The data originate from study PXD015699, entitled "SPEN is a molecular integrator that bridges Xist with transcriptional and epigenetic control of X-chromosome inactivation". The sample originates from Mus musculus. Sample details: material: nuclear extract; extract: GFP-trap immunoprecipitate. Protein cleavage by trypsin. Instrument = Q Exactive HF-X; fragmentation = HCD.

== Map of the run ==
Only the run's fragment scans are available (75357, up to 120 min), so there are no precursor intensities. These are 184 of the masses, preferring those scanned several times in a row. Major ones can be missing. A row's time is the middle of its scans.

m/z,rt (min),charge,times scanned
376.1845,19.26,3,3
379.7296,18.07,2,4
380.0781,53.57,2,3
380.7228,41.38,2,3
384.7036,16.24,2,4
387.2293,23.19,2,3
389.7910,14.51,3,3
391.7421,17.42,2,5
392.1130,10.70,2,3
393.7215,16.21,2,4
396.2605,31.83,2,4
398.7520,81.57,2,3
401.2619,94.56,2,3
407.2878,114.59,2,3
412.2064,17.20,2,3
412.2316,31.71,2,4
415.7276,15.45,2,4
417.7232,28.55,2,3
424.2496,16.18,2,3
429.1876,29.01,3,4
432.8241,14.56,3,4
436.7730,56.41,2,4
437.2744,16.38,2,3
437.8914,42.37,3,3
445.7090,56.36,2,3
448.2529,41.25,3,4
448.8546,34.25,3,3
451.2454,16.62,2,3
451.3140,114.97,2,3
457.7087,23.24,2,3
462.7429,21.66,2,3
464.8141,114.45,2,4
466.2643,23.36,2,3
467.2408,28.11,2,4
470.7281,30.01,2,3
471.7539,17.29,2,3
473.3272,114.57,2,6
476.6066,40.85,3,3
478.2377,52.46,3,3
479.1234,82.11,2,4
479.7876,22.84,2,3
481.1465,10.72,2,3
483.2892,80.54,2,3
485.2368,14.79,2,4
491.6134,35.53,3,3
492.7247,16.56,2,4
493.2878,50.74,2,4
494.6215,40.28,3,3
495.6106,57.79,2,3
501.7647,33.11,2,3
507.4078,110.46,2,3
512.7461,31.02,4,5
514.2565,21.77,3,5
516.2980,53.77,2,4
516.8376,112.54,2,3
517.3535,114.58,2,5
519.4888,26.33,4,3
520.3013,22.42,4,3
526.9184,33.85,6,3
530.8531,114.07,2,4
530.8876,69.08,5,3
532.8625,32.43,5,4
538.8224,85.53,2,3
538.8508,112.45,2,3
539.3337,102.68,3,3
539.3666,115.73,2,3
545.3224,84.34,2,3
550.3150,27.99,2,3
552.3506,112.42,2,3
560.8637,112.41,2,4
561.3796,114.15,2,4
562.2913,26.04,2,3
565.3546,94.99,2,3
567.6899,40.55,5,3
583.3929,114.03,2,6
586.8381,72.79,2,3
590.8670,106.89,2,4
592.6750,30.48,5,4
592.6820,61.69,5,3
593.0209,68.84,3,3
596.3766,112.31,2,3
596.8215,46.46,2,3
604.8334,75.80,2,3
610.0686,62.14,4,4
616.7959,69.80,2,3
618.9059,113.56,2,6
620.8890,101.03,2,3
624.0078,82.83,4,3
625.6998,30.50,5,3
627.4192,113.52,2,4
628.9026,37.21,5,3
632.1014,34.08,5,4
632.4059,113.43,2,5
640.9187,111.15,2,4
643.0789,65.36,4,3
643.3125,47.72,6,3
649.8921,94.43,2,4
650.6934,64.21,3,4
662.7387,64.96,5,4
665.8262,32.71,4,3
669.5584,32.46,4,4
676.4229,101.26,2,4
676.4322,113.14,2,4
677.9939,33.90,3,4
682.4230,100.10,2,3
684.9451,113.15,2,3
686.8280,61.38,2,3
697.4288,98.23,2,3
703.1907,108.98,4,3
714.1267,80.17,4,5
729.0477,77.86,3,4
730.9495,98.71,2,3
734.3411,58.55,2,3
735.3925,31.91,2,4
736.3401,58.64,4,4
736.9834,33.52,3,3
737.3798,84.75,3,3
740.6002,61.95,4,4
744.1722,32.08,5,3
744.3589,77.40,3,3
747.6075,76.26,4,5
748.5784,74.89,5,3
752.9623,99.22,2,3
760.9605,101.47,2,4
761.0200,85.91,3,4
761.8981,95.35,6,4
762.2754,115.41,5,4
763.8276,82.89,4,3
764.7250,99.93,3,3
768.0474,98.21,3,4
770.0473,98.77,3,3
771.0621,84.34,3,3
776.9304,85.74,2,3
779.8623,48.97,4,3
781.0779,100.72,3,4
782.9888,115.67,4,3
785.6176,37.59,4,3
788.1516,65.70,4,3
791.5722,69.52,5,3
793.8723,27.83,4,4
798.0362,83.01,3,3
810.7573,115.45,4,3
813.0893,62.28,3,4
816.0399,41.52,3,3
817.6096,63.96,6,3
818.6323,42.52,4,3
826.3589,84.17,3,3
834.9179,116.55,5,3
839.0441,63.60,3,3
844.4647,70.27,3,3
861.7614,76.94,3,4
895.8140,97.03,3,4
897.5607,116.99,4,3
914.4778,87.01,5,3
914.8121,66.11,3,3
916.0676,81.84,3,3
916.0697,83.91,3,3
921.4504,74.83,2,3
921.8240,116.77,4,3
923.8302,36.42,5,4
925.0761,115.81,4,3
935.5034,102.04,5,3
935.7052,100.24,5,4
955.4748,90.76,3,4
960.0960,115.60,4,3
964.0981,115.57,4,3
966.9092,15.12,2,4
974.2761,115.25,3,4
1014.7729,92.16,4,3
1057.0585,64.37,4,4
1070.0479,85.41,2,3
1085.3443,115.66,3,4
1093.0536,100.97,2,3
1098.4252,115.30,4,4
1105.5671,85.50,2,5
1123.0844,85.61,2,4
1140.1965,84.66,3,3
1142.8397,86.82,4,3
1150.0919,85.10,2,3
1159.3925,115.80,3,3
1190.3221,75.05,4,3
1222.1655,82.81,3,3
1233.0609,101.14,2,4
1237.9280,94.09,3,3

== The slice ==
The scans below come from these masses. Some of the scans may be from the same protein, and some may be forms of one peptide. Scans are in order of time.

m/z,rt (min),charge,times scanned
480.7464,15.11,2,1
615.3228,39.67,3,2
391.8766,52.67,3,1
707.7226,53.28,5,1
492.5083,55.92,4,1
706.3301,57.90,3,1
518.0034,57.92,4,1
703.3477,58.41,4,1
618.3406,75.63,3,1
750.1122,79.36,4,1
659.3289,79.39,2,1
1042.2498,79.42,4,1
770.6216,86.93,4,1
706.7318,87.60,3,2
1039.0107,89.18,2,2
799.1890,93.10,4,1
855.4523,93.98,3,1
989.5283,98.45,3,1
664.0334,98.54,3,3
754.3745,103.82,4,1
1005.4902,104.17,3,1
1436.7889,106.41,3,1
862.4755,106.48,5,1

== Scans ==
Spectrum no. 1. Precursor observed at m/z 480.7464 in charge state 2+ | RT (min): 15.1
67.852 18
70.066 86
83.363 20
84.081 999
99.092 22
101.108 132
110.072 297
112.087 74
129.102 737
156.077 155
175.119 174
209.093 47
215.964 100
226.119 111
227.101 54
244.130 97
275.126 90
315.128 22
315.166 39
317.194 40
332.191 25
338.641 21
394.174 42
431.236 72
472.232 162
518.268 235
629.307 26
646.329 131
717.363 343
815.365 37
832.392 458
Best match: KDAQSNAAR
How sure: confident, 99%
Other possibilities: none
From: ATP-dependent RNA helicase A (Dhx9, O70133)
Fragment annotation:
mz,ion
84.081,imm K-NH3
101.108,a1+
112.087,imm R-NH3
175.119,y1+
226.119,b2-H2O+
227.101,b2-NH3+
244.130,b2+
315.128,int(DAQ)
315.166,b3+
317.194,y3+
431.236,y4+
472.232,precursor-NH3++
518.268,y5+
629.307,y6-NH3+
646.329,y6+
717.363,y7+
815.365,y8-NH3+
832.392,y8+

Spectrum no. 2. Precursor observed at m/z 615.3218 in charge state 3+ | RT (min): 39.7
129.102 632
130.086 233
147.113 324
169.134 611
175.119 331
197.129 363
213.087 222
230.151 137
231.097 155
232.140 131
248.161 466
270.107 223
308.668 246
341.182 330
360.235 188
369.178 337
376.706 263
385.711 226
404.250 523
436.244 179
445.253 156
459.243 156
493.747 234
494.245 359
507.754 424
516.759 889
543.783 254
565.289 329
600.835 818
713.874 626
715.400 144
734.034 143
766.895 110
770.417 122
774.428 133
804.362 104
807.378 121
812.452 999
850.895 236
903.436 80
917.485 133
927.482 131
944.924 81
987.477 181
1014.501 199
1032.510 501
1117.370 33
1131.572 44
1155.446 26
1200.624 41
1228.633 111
Best match: EEQRKVFDPVPDGVTK
How sure: confident, 99%
Other possibilities: none
From: ATP-dependent RNA helicase A (Dhx9, O70133)
Fragment annotation:
mz,ion
129.102,y1-H2O+
130.086,y1-NH3+
147.113,y1+
169.134,int(PV-CO)
197.129,int(PV)
213.087,int(DP)
230.151,y2-H2O+
231.097,a2+
248.161,y2+
270.107,int(PDG)
308.668,y6++
369.178,int(VPDG)
376.706,b6-H2O++
385.711,b6++
404.250,y4+
459.243,b7++
507.754,b8-H2O++
516.759,b8++
565.289,b9++
715.400,y7+
770.417,b6+
812.452,y8+
917.485,b7+
927.482,y9+
1014.501,b8-H2O+
1032.510,b8+
1228.633,b10+

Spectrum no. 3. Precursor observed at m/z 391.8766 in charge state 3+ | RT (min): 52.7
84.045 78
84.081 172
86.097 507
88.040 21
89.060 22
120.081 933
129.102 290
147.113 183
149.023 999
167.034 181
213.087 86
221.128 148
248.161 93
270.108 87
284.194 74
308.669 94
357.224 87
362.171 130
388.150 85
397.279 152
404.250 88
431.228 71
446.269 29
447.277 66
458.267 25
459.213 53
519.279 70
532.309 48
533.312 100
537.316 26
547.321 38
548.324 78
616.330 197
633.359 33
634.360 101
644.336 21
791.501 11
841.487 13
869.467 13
Compared with scan 2, the neutral mass is about 670.34 Da lighter. Shared peaks include that scan's y1+, y2+, y4+ and y6++. Shifted by that mass: scan 2's b8+ to 362.171 (b3+ here).
Best match: VFDPVPDGVTK
How sure: confident, 99%
Other possibilities: none
From: ATP-dependent RNA helicase A (Dhx9, O70133)
Fragment annotation:
mz,ion
84.081,imm K-NH3
88.040,imm D
120.081,imm F
129.102,y1-H2O+
147.113,y1+
248.161,y2+
270.108,int(PDG)
308.669,y6++
362.171,b3+
404.250,y4+
519.279,y5+
616.330,y6+

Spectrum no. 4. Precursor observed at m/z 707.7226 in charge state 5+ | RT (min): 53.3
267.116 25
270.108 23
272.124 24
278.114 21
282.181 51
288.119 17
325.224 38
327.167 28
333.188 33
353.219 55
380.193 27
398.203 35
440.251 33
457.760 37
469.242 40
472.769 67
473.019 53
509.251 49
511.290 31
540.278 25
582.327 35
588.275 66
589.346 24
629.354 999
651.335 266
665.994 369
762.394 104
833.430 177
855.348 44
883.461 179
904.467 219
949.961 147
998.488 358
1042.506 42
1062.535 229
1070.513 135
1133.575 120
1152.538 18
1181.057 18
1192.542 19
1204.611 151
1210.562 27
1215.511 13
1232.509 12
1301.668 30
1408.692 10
Best match: AEAENNSGVESSGYGSPGPTWDRGANLKDYYSR
How sure: tentative, 60%
Other possibilities: other, tentative, 40%
From: a variant or close relative of ATP-dependent RNA helicase A (Dhx9, O70133), if the peptide is right
Fragment annotation:
mz,ion
272.124,b3+
278.114,int(GYG)
588.275,y4+
665.994,y17+++
855.348,b9-NH3+
949.961,y16++
998.488,y17++
1070.513,y19++
1232.509,b13+
Likely interfering peptide: IPAASAAAMNLASAR, charge 2, m/z 707.88; its peaks: b3+ 282.181, y3+ 333.188, b4+ 353.219, b5+ 440.251, b6+ 511.290, b7+ 582.327, y7+ 762.394, y8+ 833.430, y9+ 904.467, y11+ 1062.535, y12+ 1133.575, y13+ 1204.611, y14+ 1301.668

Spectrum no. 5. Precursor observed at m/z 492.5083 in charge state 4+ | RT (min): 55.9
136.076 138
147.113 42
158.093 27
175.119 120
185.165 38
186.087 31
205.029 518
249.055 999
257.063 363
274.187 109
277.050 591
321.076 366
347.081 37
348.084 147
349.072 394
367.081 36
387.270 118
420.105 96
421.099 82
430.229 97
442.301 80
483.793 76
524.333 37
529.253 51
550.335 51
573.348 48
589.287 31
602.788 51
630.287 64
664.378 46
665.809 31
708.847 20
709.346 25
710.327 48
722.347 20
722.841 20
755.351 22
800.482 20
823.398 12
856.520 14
Best match: KDAQSNAARDFVNYLVR
How sure: fairly confident, 90%
Other possibilities: none
From: ATP-dependent RNA helicase A (Dhx9, O70133)
Fragment annotation:
mz,ion
136.076,imm Y
158.093,y1-NH3+
175.119,y1+
274.187,y2+
387.270,y3+
529.253,b10++
550.335,y4+
602.788,b11++
664.378,y5+
709.346,b13++

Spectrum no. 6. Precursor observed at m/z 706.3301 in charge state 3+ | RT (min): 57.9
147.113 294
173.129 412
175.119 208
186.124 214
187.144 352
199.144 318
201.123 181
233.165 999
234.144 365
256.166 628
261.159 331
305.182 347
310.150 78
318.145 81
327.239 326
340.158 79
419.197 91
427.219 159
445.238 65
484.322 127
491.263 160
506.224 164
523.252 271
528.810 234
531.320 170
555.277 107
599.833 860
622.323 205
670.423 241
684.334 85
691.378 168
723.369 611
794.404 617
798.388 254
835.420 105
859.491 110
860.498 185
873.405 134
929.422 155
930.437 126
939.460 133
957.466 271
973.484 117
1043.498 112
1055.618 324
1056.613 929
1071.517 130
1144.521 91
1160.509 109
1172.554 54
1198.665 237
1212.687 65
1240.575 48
Best match: LFTAHNNM[Oxidation]TNYATVW[Dioxidation]ASK
How sure: fairly confident, 90%
Other possibilities: none
From: ATP-dependent RNA helicase A (Dhx9, O70133)
Fragment annotation:
mz,ion
147.113,y1+
233.165,a2+
234.144,y2+
261.159,b2+
305.182,y3+
310.150,int(TAH)
506.224,y4-NH3+
523.252,y4+
622.323,y5+
723.369,y6+
794.404,y7+
798.388,b7+
939.460,y8-H2O+
957.466,y8+
1071.517,y9+
1160.509,b10+
1172.554,y10+

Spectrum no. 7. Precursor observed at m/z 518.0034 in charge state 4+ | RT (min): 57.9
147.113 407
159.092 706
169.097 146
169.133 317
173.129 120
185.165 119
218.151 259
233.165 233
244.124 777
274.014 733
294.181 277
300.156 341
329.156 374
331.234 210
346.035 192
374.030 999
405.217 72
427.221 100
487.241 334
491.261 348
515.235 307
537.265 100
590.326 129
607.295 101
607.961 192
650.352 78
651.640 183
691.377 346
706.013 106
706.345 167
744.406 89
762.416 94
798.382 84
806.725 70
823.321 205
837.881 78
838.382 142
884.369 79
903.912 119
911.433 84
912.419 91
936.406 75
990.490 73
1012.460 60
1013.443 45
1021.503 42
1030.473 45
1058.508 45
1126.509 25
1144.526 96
Best match: LFTAHNNMTNYATVWASK
How sure: fairly confident, 90%
Other possibilities: none
From: ATP-dependent RNA helicase A (Dhx9, O70133)
Fragment annotation:
mz,ion
147.113,y1+
159.092,imm W
233.165,a2+
491.261,y4+
590.326,y5+
691.377,y6+
744.406,y7-H2O+
762.416,y7+
798.382,b7+
911.433,b8-H2O+
912.419,b8-NH3+
1012.460,b9-H2O+
1013.443,b9-NH3+
1021.503,y9-H2O+
1030.473,b9+
1126.509,b10-H2O+
1144.526,b10+

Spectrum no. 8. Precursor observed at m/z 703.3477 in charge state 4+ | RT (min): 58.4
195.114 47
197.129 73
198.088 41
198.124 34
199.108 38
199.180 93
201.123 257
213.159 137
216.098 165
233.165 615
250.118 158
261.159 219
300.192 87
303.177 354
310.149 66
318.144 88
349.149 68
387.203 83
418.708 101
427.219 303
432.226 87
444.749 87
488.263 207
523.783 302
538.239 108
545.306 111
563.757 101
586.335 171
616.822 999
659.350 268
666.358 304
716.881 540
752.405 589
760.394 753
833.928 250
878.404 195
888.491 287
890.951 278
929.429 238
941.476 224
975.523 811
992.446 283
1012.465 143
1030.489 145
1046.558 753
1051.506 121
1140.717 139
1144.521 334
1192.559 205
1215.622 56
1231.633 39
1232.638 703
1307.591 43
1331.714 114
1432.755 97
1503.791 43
Against scan 7, the neutral mass is about 741.38 Da heavier. Recurring here: that scan's b10+. Shifted by that mass: scan 7's y1+ to 888.491 (y7+ here), y4+ to 1232.638 (y10+ here), y5+ to 1331.714 (y11+ here), y6+ to 1432.755 (y12+ here), y7+ to 1503.791 (y13+ here).
Best match: LFTAHNNMTNYATVWASKTNLEQR
How sure: confident, 99%
Other possibilities: none
From: ATP-dependent RNA helicase A (Dhx9, O70133)
Fragment annotation:
mz,ion
198.088,int(TN-H2O)
201.123,int(TV)
216.098,int(TN)
233.165,a2+
261.159,b2+
303.177,y2+
310.149,int(TAH)
349.149,int(NYA)
387.203,int(TVW)
444.749,y7++
488.263,y8++
523.783,y9++
545.306,y4+
563.757,b10-H2O++
616.822,y10++
659.350,y5+
666.358,y11++
716.881,y12++
752.405,y13++
760.394,y6+
833.928,y14++
888.491,y7+
890.951,y15++
929.429,b8+
941.476,y16++
975.523,y8+
1012.465,b9-H2O+
1046.558,y9+
1144.521,b10+
1215.622,y10-NH3+
1232.638,y10+
1307.591,b11+
1331.714,y11+
1432.755,y12+
1503.791,y13+

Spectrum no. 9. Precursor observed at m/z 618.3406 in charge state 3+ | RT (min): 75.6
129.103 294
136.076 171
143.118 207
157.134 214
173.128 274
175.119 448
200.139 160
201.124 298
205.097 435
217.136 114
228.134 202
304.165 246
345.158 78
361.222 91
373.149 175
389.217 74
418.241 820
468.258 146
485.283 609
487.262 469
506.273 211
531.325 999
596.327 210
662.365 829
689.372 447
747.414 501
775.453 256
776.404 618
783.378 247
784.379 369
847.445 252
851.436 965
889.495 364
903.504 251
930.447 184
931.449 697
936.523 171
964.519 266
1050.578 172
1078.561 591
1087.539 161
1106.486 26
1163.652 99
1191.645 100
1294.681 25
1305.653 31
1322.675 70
Best match: [Gln->pyro-Glu]-QISRPSAAGINLMIGSVR
How sure: confident, 99%
Other possibilities: none
From: ATP-dependent RNA helicase A (Dhx9, O70133)
Fragment annotation:
mz,ion
173.128,int(IS-CO)
175.119,y1+
200.139,int(IN-CO)
201.124,int(IS)
228.134,int(IN)
361.222,y3+
418.241,y4+
468.258,b4+
531.325,y5+
596.327,b12++
662.365,y6+
775.453,y7+
776.404,b8-H2O+
851.436,b9+
889.495,y8+
936.523,a10+
964.519,b10+
1078.561,b11+
1163.652,a12+
1191.645,b12+
1305.653,b13-NH3+
1322.675,b13+
Likely interfering peptide: FGVFNYSPFR, charge 2, m/z 617.31; its peaks: b2+ 205.097, b3+ 304.165, y4+ 506.273, y6+ 783.378, y7+ 930.447

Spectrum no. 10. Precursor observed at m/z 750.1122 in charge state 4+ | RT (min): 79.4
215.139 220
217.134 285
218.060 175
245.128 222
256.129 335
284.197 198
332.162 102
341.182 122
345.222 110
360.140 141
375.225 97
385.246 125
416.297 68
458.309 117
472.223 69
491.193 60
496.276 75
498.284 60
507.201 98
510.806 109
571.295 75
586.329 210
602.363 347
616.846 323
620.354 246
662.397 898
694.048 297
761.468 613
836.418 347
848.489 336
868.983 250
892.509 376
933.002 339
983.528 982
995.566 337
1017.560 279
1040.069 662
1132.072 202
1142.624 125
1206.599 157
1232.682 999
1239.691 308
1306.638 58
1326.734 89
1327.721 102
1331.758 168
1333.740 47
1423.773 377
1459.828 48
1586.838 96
Best match: SSVNCPFSSQDMKYPSPFFVFGEKIR
How sure: fairly confident, 90%
Other possibilities: none
From: ATP-dependent RNA helicase A (Dhx9, O70133)
Fragment annotation:
mz,ion
256.129,b3-H2O+
332.162,int(PFS)
375.225,y6++
416.297,y3+
491.193,b5+
498.284,y8++
602.363,y5+
620.354,y10++
836.418,y21+++
848.489,y7+
995.566,y8+
1132.072,y19++
1142.624,y9+
1239.691,y10+
1326.734,y11+
1423.773,y12+
1586.838,y13+
Likely interfering peptide: AVITEEFKVPDKMVGFIIGR, charge 3, m/z 750.42; its peaks: b3+ 284.197, y3+ 345.222, b4+ 385.246, y4+ 458.309, y6+ 662.397, y7+ 761.468, y8+ 892.509, b9+ 1017.560, y11+ 1232.682, y12+ 1331.758

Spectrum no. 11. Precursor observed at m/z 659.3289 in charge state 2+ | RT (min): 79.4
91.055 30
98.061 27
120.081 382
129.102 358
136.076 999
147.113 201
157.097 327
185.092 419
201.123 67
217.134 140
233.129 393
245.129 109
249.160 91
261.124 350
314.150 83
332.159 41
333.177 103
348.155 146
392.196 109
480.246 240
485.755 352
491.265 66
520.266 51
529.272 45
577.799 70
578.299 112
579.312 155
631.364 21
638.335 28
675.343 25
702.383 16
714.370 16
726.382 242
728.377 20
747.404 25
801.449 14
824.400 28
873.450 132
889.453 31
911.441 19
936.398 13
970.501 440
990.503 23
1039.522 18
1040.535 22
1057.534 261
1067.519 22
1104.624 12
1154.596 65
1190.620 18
Best match: YPSPFFVFGEK
How sure: confident, 99%
Other possibilities: none
From: ATP-dependent RNA helicase A (Dhx9, O70133)
Fragment annotation:
mz,ion
120.081,imm F
129.102,y1-H2O+
136.076,imm Y
147.113,y1+
157.097,int(PS-CO)
185.092,int(PS)
217.134,int(PF-CO)
233.129,a2+
245.129,int(PF)
261.124,b2+
314.150,int(SPF-H2O)
332.159,int(SPF)
333.177,y3+
348.155,b3+
392.196,int(PFF)
480.246,y4+
485.755,y8++
491.265,int(PFFV)
520.266,y9-H2O++
529.272,y9++
577.799,y10++
579.312,y5+
638.335,int(PFFVF)
726.382,y6+
873.450,y7+
970.501,y8+
1039.522,y9-H2O+
1040.535,y9-H2O+ isotope
1057.534,y9+
1154.596,y10+

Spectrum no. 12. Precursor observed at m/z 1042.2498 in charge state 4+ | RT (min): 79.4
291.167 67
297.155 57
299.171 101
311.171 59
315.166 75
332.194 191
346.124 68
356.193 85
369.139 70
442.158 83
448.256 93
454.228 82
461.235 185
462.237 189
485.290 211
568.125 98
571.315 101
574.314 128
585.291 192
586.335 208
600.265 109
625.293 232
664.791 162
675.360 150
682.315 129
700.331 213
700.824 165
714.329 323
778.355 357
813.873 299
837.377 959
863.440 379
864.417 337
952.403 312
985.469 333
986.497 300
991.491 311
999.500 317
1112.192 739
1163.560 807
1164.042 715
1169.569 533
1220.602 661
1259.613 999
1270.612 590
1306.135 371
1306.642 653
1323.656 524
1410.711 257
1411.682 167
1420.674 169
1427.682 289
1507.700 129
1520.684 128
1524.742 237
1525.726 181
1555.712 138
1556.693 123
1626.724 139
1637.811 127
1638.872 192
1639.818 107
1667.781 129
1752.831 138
Best match: DYYSRKEEQEVQATLESEEVDLNAGLHGNWTLENAK
How sure: fairly confident, 90%
Other possibilities: none
From: ATP-dependent RNA helicase A (Dhx9, O70133)
Fragment annotation:
mz,ion
299.171,int(VQA)
315.166,y3-NH3+
332.194,y3+
346.124,int(ESE)
356.193,int(LNAG)
442.158,b3+
461.235,y4+
574.314,y5+
585.291,y10++
600.265,b9++
664.791,b10++
675.360,y6+
714.329,b11++
778.355,b12++
813.873,b13++
985.469,b16++
1163.560,y21++
1169.569,y10+
1270.612,y23++
1306.135,y24++
1306.642,y24++ isotope
1410.711,y13+
1507.700,y14-NH3+
1524.742,y14+
1555.712,b12+
1626.724,b13+
1637.811,y15+

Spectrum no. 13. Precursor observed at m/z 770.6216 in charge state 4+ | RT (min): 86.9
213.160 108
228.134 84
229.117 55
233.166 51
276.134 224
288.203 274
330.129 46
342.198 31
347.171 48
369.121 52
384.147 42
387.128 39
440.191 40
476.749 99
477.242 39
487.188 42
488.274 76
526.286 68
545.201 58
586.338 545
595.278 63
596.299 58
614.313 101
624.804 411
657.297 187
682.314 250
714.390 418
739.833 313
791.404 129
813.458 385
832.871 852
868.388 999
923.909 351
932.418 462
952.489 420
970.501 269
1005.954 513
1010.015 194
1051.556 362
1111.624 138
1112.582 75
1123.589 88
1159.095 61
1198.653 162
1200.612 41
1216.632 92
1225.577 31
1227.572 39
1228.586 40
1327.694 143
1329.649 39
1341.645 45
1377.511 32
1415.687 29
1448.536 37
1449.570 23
Best match: FSDHVALLSVFQAWDDARMSGEEAEIR
How sure: fairly confident, 90%
Other possibilities: none
From: ATP-dependent RNA helicase A (Dhx9, O70133)
Fragment annotation:
mz,ion
276.134,int(FQ)
288.203,y2+
330.129,int(EEA)
347.171,int(FQA)
476.749,b9-H2O++
487.188,b4+
526.286,b10-H2O++
624.804,y11++
657.297,b6+
682.314,y12++
739.833,y13++
832.871,y14++
868.388,y15++
923.909,y16-NH3++
932.418,y16++
952.489,b9-H2O+
970.501,b9+
1005.954,y17++
1051.556,b10-H2O+
1216.632,b11+

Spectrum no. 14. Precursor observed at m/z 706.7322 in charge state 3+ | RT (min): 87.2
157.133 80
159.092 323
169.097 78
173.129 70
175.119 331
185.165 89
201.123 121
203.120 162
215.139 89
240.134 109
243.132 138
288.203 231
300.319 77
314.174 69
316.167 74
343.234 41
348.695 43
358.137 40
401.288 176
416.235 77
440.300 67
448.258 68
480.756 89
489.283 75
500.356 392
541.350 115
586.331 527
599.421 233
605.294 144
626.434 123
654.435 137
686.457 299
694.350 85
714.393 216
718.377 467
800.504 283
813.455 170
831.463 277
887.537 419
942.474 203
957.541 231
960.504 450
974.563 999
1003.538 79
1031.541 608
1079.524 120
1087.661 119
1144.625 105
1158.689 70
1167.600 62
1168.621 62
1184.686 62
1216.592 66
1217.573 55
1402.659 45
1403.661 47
Best match: KFEAEILEAISSNSVVIIR
How sure: confident, 99%
Other possibilities: none
From: ATP-dependent RNA helicase A (Dhx9, O70133)
Fragment annotation:
mz,ion
173.129,int(IS-CO)
175.119,y1+
201.123,int(IS)
215.139,int(EI-CO)
243.132,int(EI)
288.203,y2+
314.174,int(AEI)
401.288,y3+
416.235,b7++
480.756,b8++
500.356,y4+
599.421,y5+
605.294,b5+
686.457,y6+
718.377,b6+
800.504,y7+
813.455,b7-H2O+
831.463,b7+
887.537,y8+
957.541,y9-NH3+
960.504,b8+
974.563,y9+
1031.541,b9+
1144.625,b10+
1158.689,y11+

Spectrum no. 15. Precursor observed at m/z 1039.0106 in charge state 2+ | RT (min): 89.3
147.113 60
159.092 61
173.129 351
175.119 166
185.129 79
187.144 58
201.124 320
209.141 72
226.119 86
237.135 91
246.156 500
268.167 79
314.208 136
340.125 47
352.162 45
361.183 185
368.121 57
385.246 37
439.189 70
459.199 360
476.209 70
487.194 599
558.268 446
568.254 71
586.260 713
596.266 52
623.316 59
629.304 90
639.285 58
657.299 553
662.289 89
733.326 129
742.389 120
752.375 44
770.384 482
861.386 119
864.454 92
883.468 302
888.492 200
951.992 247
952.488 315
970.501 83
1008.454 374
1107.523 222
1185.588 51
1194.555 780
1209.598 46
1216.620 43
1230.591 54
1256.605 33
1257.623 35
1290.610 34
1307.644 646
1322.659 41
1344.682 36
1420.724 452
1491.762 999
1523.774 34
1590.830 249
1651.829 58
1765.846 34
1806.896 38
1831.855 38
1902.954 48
Against scan 13, the neutral mass is about 1002.45 Da lighter. Shared peaks include that scan's b4+, b6+ and b9+.
Best match: FSDHVALLSVFQAWDDAR
How sure: confident, 99%
Other possibilities: none
From: ATP-dependent RNA helicase A (Dhx9, O70133)
Fragment annotation:
mz,ion
159.092,imm W
173.129,int(LS-CO)
175.119,y1+
185.129,int(AL)
201.124,int(LS)
209.141,int(HV-CO)
237.135,int(HV)
246.156,y2+
314.208,int(LLS)
340.125,int(SDH)
352.162,int(DHV)
361.183,y3+
385.246,int(ALLS)
459.199,a4+
476.209,y4+
487.194,b4+
558.268,a5+
568.254,b5-H2O+
586.260,b5+
629.304,a6+
639.285,b6-H2O+
657.299,b6+
662.289,y5+
733.326,y6+
742.389,a7+
752.375,b7-H2O+
770.384,b7+
861.386,y7+
864.454,y15++
883.468,b8+
952.488,b9-H2O+
970.501,b9+
1008.454,y8+
1107.523,y9+
1194.555,y10+
1290.610,y11-NH3+
1307.644,y11+
1420.724,y12+
1491.762,y13+
1590.830,y14+
1831.855,b16+

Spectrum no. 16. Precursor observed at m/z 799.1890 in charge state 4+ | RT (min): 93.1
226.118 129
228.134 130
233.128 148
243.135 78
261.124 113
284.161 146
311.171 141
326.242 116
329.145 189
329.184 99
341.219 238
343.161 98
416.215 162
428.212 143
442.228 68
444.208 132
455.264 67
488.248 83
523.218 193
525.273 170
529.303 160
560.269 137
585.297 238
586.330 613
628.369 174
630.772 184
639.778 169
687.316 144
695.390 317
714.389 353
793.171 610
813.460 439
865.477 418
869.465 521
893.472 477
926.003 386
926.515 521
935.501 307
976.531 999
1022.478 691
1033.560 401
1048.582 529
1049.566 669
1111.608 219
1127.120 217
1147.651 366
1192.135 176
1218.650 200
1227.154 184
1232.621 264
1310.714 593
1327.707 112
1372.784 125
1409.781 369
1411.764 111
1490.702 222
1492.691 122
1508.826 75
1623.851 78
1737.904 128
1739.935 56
Best match: VILSTNIAETSITINDVVYVIDSCKQKVK
How sure: confident, 99%
Other possibilities: none
From: ATP-dependent RNA helicase A (Dhx9, O70133)
Fragment annotation:
mz,ion
311.171,int(TNI-H2O)
326.242,b3+
329.145,int(NDV)
329.184,int(TNI)
343.161,int(IND)
416.215,int(LSTN)
428.212,int(NIAE)
442.228,int(INDV)
444.208,int(TIND)
628.369,b6+
869.465,y15++
926.003,y16++
935.501,y8+
976.531,y17++
1048.582,y9+
1111.608,b11-H2O+
1127.120,y20++
1147.651,y10+
1218.650,y22-NH3++
1227.154,y22++
1310.714,y11+
1409.781,y12+
1737.904,y15+

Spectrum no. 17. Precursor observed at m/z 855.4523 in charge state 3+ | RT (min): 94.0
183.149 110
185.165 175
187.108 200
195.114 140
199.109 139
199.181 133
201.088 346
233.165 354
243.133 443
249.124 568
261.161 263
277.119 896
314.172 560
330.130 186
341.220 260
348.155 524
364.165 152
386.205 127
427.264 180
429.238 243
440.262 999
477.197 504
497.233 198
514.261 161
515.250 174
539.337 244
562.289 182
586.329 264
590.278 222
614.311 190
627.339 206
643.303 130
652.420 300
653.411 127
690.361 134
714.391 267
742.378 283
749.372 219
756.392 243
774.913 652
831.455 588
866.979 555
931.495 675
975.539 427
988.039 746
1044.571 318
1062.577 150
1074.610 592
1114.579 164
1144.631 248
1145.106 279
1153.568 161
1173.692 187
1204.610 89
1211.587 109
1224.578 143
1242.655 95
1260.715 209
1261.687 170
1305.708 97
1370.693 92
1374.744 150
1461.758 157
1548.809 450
Best match: FEAEILEAISSNSVVIIRGATGCGK
How sure: confident, 99%
Other possibilities: none
From: ATP-dependent RNA helicase A (Dhx9, O70133)
Fragment annotation:
mz,ion
187.108,y2-NH3+
201.088,int(EA)
243.133,int(EI)
249.124,a2+
277.119,b2+
314.172,int(AEI)
330.130,int(EAE)
348.155,b3+
364.165,y4+
477.197,b4+
562.289,a5+
590.278,b5+
749.372,y8+
774.913,y16++
831.455,y17++
866.979,y18++
931.495,y19++
975.539,y10+
988.039,y20++
1044.571,y21++
1074.610,y11+
1144.631,y23++
1173.692,y12+
1260.715,y13+
1374.744,y14+
1548.809,y16+

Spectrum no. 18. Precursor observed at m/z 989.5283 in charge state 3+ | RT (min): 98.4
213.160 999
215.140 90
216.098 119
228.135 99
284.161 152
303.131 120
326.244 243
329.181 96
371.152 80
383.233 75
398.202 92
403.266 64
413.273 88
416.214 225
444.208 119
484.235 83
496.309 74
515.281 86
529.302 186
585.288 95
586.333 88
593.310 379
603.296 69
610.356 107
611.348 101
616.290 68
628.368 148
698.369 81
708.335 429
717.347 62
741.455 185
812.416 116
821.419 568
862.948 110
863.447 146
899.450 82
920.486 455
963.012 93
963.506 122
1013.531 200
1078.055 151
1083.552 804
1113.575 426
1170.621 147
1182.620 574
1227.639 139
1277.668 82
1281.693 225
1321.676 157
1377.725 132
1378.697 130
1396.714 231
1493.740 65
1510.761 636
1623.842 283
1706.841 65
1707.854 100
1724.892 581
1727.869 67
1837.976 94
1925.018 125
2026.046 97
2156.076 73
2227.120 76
Relative to scan 16, this peptide measures about 227.16 Da lighter. Recurring here: that scan's b3+ and b6+. Shifted by that mass: scan 16's y8+ to 708.335 (y6+ here), y9+ to 821.419 (y7+ here), y10+ to 920.486 (y8+ here), y11+ to 1083.552 (y9+ here), y12+ to 1182.620 (y10+ here).
Best match: VILSTNIAETSITINDVVYVIDSCKQK
How sure: confident, 99%
Other possibilities: none
From: ATP-dependent RNA helicase A (Dhx9, O70133)
Fragment annotation:
mz,ion
213.160,b2+
215.140,int(IT)
216.098,int(TN)
228.135,int(NI)
303.131,int(STN)
326.244,b3+
329.181,int(TNI)
403.266,y3+
413.273,b4+
416.214,int(LSTN)
444.208,int(TIND)
496.309,b5-H2O+
593.310,y5+
610.356,b6-H2O+
611.348,b6-NH3+
628.368,b6+
708.335,y6+
741.455,b7+
812.416,y14++
821.419,y7+
862.948,y15++
863.447,y15++ isotope
920.486,y8+
963.012,y17++
963.506,y17++ isotope
1013.531,y18++
1078.055,y19++
1083.552,y9+
1113.575,y20++
1182.620,y10+
1277.668,y23++
1281.693,y11+
1377.725,y25++
1378.697,y12-H2O+
1396.714,y12+
1493.740,y13-NH3+
1510.761,y13+
1623.842,y14+
1707.854,y15-NH3+
1724.892,y15+
1837.976,y16+
1925.018,y17+
2026.046,y18+

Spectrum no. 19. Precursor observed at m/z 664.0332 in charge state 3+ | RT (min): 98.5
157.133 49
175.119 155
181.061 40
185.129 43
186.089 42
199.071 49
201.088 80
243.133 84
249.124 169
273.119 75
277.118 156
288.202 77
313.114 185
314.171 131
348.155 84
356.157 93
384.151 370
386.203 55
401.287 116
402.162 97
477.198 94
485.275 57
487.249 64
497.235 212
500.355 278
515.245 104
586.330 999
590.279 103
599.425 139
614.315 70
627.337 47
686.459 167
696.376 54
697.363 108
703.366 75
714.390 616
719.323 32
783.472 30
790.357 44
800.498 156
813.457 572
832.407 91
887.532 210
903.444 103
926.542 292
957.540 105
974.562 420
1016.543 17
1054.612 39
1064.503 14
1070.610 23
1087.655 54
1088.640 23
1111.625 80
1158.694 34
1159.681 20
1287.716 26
Compared with scan 14, the neutral mass is about 128.10 Da lighter. Shared peaks include scan 14's y3+, y4+, y5+, y6+, y7+, y8+, y9+ and y11+. Shifted by that mass: scan 14's b5+ to 477.198 (b4+ here), b6+ to 590.279 (b5+ here), b7+ to 703.366 (b6+ here), b8+ to 832.407 (b7+ here), b9+ to 903.444 (b8+ here).
Best match: FEAEILEAISSNSVVIIR
How sure: confident, 99%
Other possibilities: none
From: ATP-dependent RNA helicase A (Dhx9, O70133)
Fragment annotation:
mz,ion
157.133,int(AI-CO)
175.119,y1+
185.129,int(AI)
201.088,int(EA)
243.133,int(EI)
249.124,a2+
277.118,b2+
288.202,y2+
314.171,int(AEI)
348.155,b3+
401.287,y3+
477.198,b4+
500.355,y4+
590.279,b5+
599.425,y5+
686.459,y6+
703.366,b6+
783.472,y7-NH3+
800.498,y7+
813.457,y15-NH3++
832.407,b7+
887.532,y8+
903.444,b8+
957.540,y9-NH3+
974.562,y9+
1070.610,y10-NH3+
1087.655,y10+
1158.694,y11+
1287.716,y12+

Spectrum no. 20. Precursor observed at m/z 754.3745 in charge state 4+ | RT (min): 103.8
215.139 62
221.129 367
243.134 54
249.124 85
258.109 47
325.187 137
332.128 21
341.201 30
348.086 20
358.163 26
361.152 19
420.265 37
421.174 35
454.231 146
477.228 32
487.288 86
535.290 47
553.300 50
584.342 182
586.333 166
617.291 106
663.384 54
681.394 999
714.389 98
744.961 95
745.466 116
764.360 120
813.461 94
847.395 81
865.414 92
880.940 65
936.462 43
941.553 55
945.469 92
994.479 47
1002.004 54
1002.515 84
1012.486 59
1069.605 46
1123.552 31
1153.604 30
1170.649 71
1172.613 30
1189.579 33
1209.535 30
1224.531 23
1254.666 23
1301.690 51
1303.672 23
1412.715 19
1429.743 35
Best match: TFPVQEYFLEDCIQMTQFIPPPKDK
How sure: confident, 99%
Other possibilities: none
From: ATP-dependent RNA helicase A (Dhx9, O70133)
Fragment annotation:
mz,ion
215.139,int(LE-CO)
221.129,a2+
243.134,int(LE)
249.124,b2+
258.109,int(QE)
325.187,int(PVQ)
332.128,int(DCI)
341.201,y6++
348.086,int(EDC)
358.163,int(LED)
361.152,int(QMT)
421.174,int(QEY)
454.231,int(PVQE)
487.288,y4+
535.290,int(PPPKD)
584.342,y5+
617.291,int(PVQEY)
663.384,y6-H2O+
681.394,y6+
764.360,int(PVQEYF)
847.395,b7-H2O+
865.414,b7+
880.940,y15++
936.462,y16-H2O++
941.553,y8+
945.469,y16++
994.479,b8-H2O+
1002.004,y17++
1012.486,b8+
1069.605,y9+
1170.649,y10+
1301.690,y11+
1412.715,y12-NH3+
1429.743,y12+

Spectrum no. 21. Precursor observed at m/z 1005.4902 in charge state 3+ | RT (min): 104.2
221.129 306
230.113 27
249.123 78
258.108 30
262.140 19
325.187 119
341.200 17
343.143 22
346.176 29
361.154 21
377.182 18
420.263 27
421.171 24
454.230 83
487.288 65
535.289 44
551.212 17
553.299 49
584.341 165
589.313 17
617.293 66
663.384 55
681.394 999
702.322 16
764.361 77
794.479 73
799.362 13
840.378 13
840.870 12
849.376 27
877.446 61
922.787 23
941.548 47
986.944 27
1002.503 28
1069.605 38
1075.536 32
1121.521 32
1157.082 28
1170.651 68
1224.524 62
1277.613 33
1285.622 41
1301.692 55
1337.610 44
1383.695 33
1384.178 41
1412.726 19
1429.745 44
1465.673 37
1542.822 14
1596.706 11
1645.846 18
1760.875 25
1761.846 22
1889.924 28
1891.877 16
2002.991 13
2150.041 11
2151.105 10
Same neutral mass as scan 20, at another charge and at about the same time. The peaks in common include scan 20's y5+, y6+, y6++, y8+, y9+, y10+, y11+ and y12+.
Best match: TFPVQEYFLEDCIQMTQFIPPPKDK
How sure: confident, 99%
Other possibilities: none
From: ATP-dependent RNA helicase A (Dhx9, O70133)
Fragment annotation:
mz,ion
221.129,a2+
230.113,int(TQ)
249.123,b2+
258.108,int(QE)
262.140,y2+
325.187,int(PVQ)
341.200,y6++
343.143,int(QMT-H2O)
346.176,b3+
361.154,int(QMT)
377.182,int(TQF)
420.263,int(PPPK)
421.171,int(QEY)
454.230,int(PVQE)
487.288,y4+
535.289,int(PPPKD)
584.341,y5+
617.293,int(PVQEY)
663.384,y6-H2O+
681.394,y6+
764.361,int(PVQEYF)
794.479,y7+
922.787,y23+++
941.548,y8+
1069.605,y9+
1075.536,y18++
1170.651,y10+
1285.622,y21++
1301.692,y11+
1412.726,y12-NH3+
1429.745,y12+
1645.846,y14+
1760.875,y15+
1889.924,y16+
2002.991,y17+

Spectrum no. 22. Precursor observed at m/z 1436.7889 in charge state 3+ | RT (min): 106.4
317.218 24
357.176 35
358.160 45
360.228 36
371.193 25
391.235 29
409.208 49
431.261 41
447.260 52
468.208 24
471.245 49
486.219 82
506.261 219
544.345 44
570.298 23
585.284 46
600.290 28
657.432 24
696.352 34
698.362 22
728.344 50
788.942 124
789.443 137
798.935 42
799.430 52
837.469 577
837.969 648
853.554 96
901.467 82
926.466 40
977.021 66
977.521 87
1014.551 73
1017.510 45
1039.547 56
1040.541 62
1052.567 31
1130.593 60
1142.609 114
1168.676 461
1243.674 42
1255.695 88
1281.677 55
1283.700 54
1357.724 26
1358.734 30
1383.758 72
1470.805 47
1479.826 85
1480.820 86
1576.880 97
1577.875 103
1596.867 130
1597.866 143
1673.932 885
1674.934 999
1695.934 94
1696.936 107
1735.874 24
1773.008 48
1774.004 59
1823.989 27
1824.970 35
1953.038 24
Best match: VFLSPDLELQLQNVVQELDLEIVPPPVDPSMPVILNIGK
How sure: confident, 99%
Other possibilities: none
From: ATP-dependent RNA helicase A (Dhx9, O70133)
Fragment annotation:
mz,ion
317.218,y3+
357.176,int(VQE)
358.160,int(DLE)
360.228,b3+
371.193,int(ELQ)
391.235,int(VPPP)
409.208,int(PPVD)
431.261,y4+
447.260,b4+
471.245,int(DLEL)
486.219,int(QELD)
506.261,int(PPPVD)
544.345,y5+
657.432,y6+
696.352,int(PDLELQ)
788.942,y15++
789.443,y15++ isotope
837.469,y16++
837.969,y16++ isotope
853.554,y8+
901.467,b8+
1014.551,b9+
1142.609,b10+
1168.676,y11+
1255.695,b11+
1283.700,y12+
1383.758,b12+
1479.826,y14+
1480.820,y14+ isotope
1576.880,y15+
1577.875,y15+ isotope
1596.867,b14+
1597.866,b14+ isotope
1673.932,y16+
1674.934,y16+ isotope
1695.934,b15+
1696.936,b15+ isotope
1773.008,y17+
1774.004,y17+ isotope
1823.989,b16+
1953.038,b17+

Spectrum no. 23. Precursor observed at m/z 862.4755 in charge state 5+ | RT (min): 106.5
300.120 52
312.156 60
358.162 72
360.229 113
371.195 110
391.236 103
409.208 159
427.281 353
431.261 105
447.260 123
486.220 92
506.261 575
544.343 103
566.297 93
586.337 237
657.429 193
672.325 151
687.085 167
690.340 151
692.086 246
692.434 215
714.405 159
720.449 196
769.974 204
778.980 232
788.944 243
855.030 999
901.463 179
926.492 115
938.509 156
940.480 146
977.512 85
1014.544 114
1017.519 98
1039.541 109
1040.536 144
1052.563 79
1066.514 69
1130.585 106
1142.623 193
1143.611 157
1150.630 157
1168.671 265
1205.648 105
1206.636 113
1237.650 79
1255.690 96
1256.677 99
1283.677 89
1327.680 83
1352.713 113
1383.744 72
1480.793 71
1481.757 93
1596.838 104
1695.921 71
Same neutral mass as scan 22, in a different charge state and at about the same time. The peaks in common include that scan's b14+, b15+, y4+, y5+, y6+, y11+, y12+ and y15++.
Best match: VFLSPDLELQLQNVVQELDLEIVPPPVDPSMPVILNIGK
How sure: fairly confident, 90%
Other possibilities: none
From: ATP-dependent RNA helicase A (Dhx9, O70133)
Fragment annotation:
mz,ion
300.120,int(SPD)
312.156,int(PVD)
358.162,int(DLE)
360.229,b3+
391.236,int(VPPP)
409.208,int(PPVD)
427.281,y8++
431.261,y4+
447.260,b4+
486.220,int(QELD)
506.261,int(PPPVD)
544.343,y5+
657.429,y6+
788.944,y15++
901.463,b8+
1014.544,b9+
1142.623,b10+
1168.671,y11+
1255.690,b11+
1283.677,y12+
1383.744,b12+
1480.793,b13-NH3+
1596.838,b14+
1695.921,b15+

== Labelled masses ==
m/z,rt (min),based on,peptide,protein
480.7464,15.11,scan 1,KDAQSNAAR,Dhx9
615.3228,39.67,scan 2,EEQRKVFDPVPDGVTK,Dhx9
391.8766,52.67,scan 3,VFDPVPDGVTK,Dhx9
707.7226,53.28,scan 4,AEAENNSGVESSGYGSPGPTWDRGANLKDYYSR (uncertain),"a variant or close relative of Dhx9, if the peptide is right"
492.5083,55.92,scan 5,KDAQSNAARDFVNYLVR,Dhx9
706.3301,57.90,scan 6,LFTAHNNM[Oxidation]TNYATVW[Dioxidation]ASK,Dhx9
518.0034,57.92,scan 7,LFTAHNNMTNYATVWASK,Dhx9
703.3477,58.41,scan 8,LFTAHNNMTNYATVWASKTNLEQR,Dhx9
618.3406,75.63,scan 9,[Gln->pyro-Glu]-QISRPSAAGINLMIGSVR,Dhx9
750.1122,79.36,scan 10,SSVNCPFSSQDMKYPSPFFVFGEKIR,Dhx9
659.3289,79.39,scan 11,YPSPFFVFGEK,Dhx9
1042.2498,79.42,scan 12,DYYSRKEEQEVQATLESEEVDLNAGLHGNWTLENAK,Dhx9
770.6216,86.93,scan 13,FSDHVALLSVFQAWDDARMSGEEAEIR,Dhx9
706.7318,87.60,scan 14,KFEAEILEAISSNSVVIIR,Dhx9
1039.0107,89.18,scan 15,FSDHVALLSVFQAWDDAR,Dhx9
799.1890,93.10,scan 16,VILSTNIAETSITINDVVYVIDSCKQKVK,Dhx9
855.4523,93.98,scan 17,FEAEILEAISSNSVVIIRGATGCGK,Dhx9
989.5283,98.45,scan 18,VILSTNIAETSITINDVVYVIDSCKQK,Dhx9
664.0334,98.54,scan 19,FEAEILEAISSNSVVIIR,Dhx9
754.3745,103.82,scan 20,TFPVQEYFLEDCIQMTQFIPPPKDK,Dhx9
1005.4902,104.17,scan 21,TFPVQEYFLEDCIQMTQFIPPPKDK,Dhx9
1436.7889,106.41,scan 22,VFLSPDLELQLQNVVQELDLEIVPPPVDPSMPVILNIGK,Dhx9
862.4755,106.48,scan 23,VFLSPDLELQLQNVVQELDLEIVPPPVDPSMPVILNIGK,Dhx9

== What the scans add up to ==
- Scans 1, 2, 3, 5, 6, 7, 8, 9, 10, 11, 12, 13, 14, 15, 16, 17, 18, 19, 20, 21, 22 and 23: 19 peptides of ATP-dependent RNA helicase A (Dhx9, O70133). These scans cover residues 55-71, 149-184, 278-316, 394-419, 569-593, 695-763, 914-940, 1027-1052 and 1138-1155 of its 1380 residues. Scan 4 may belong here too.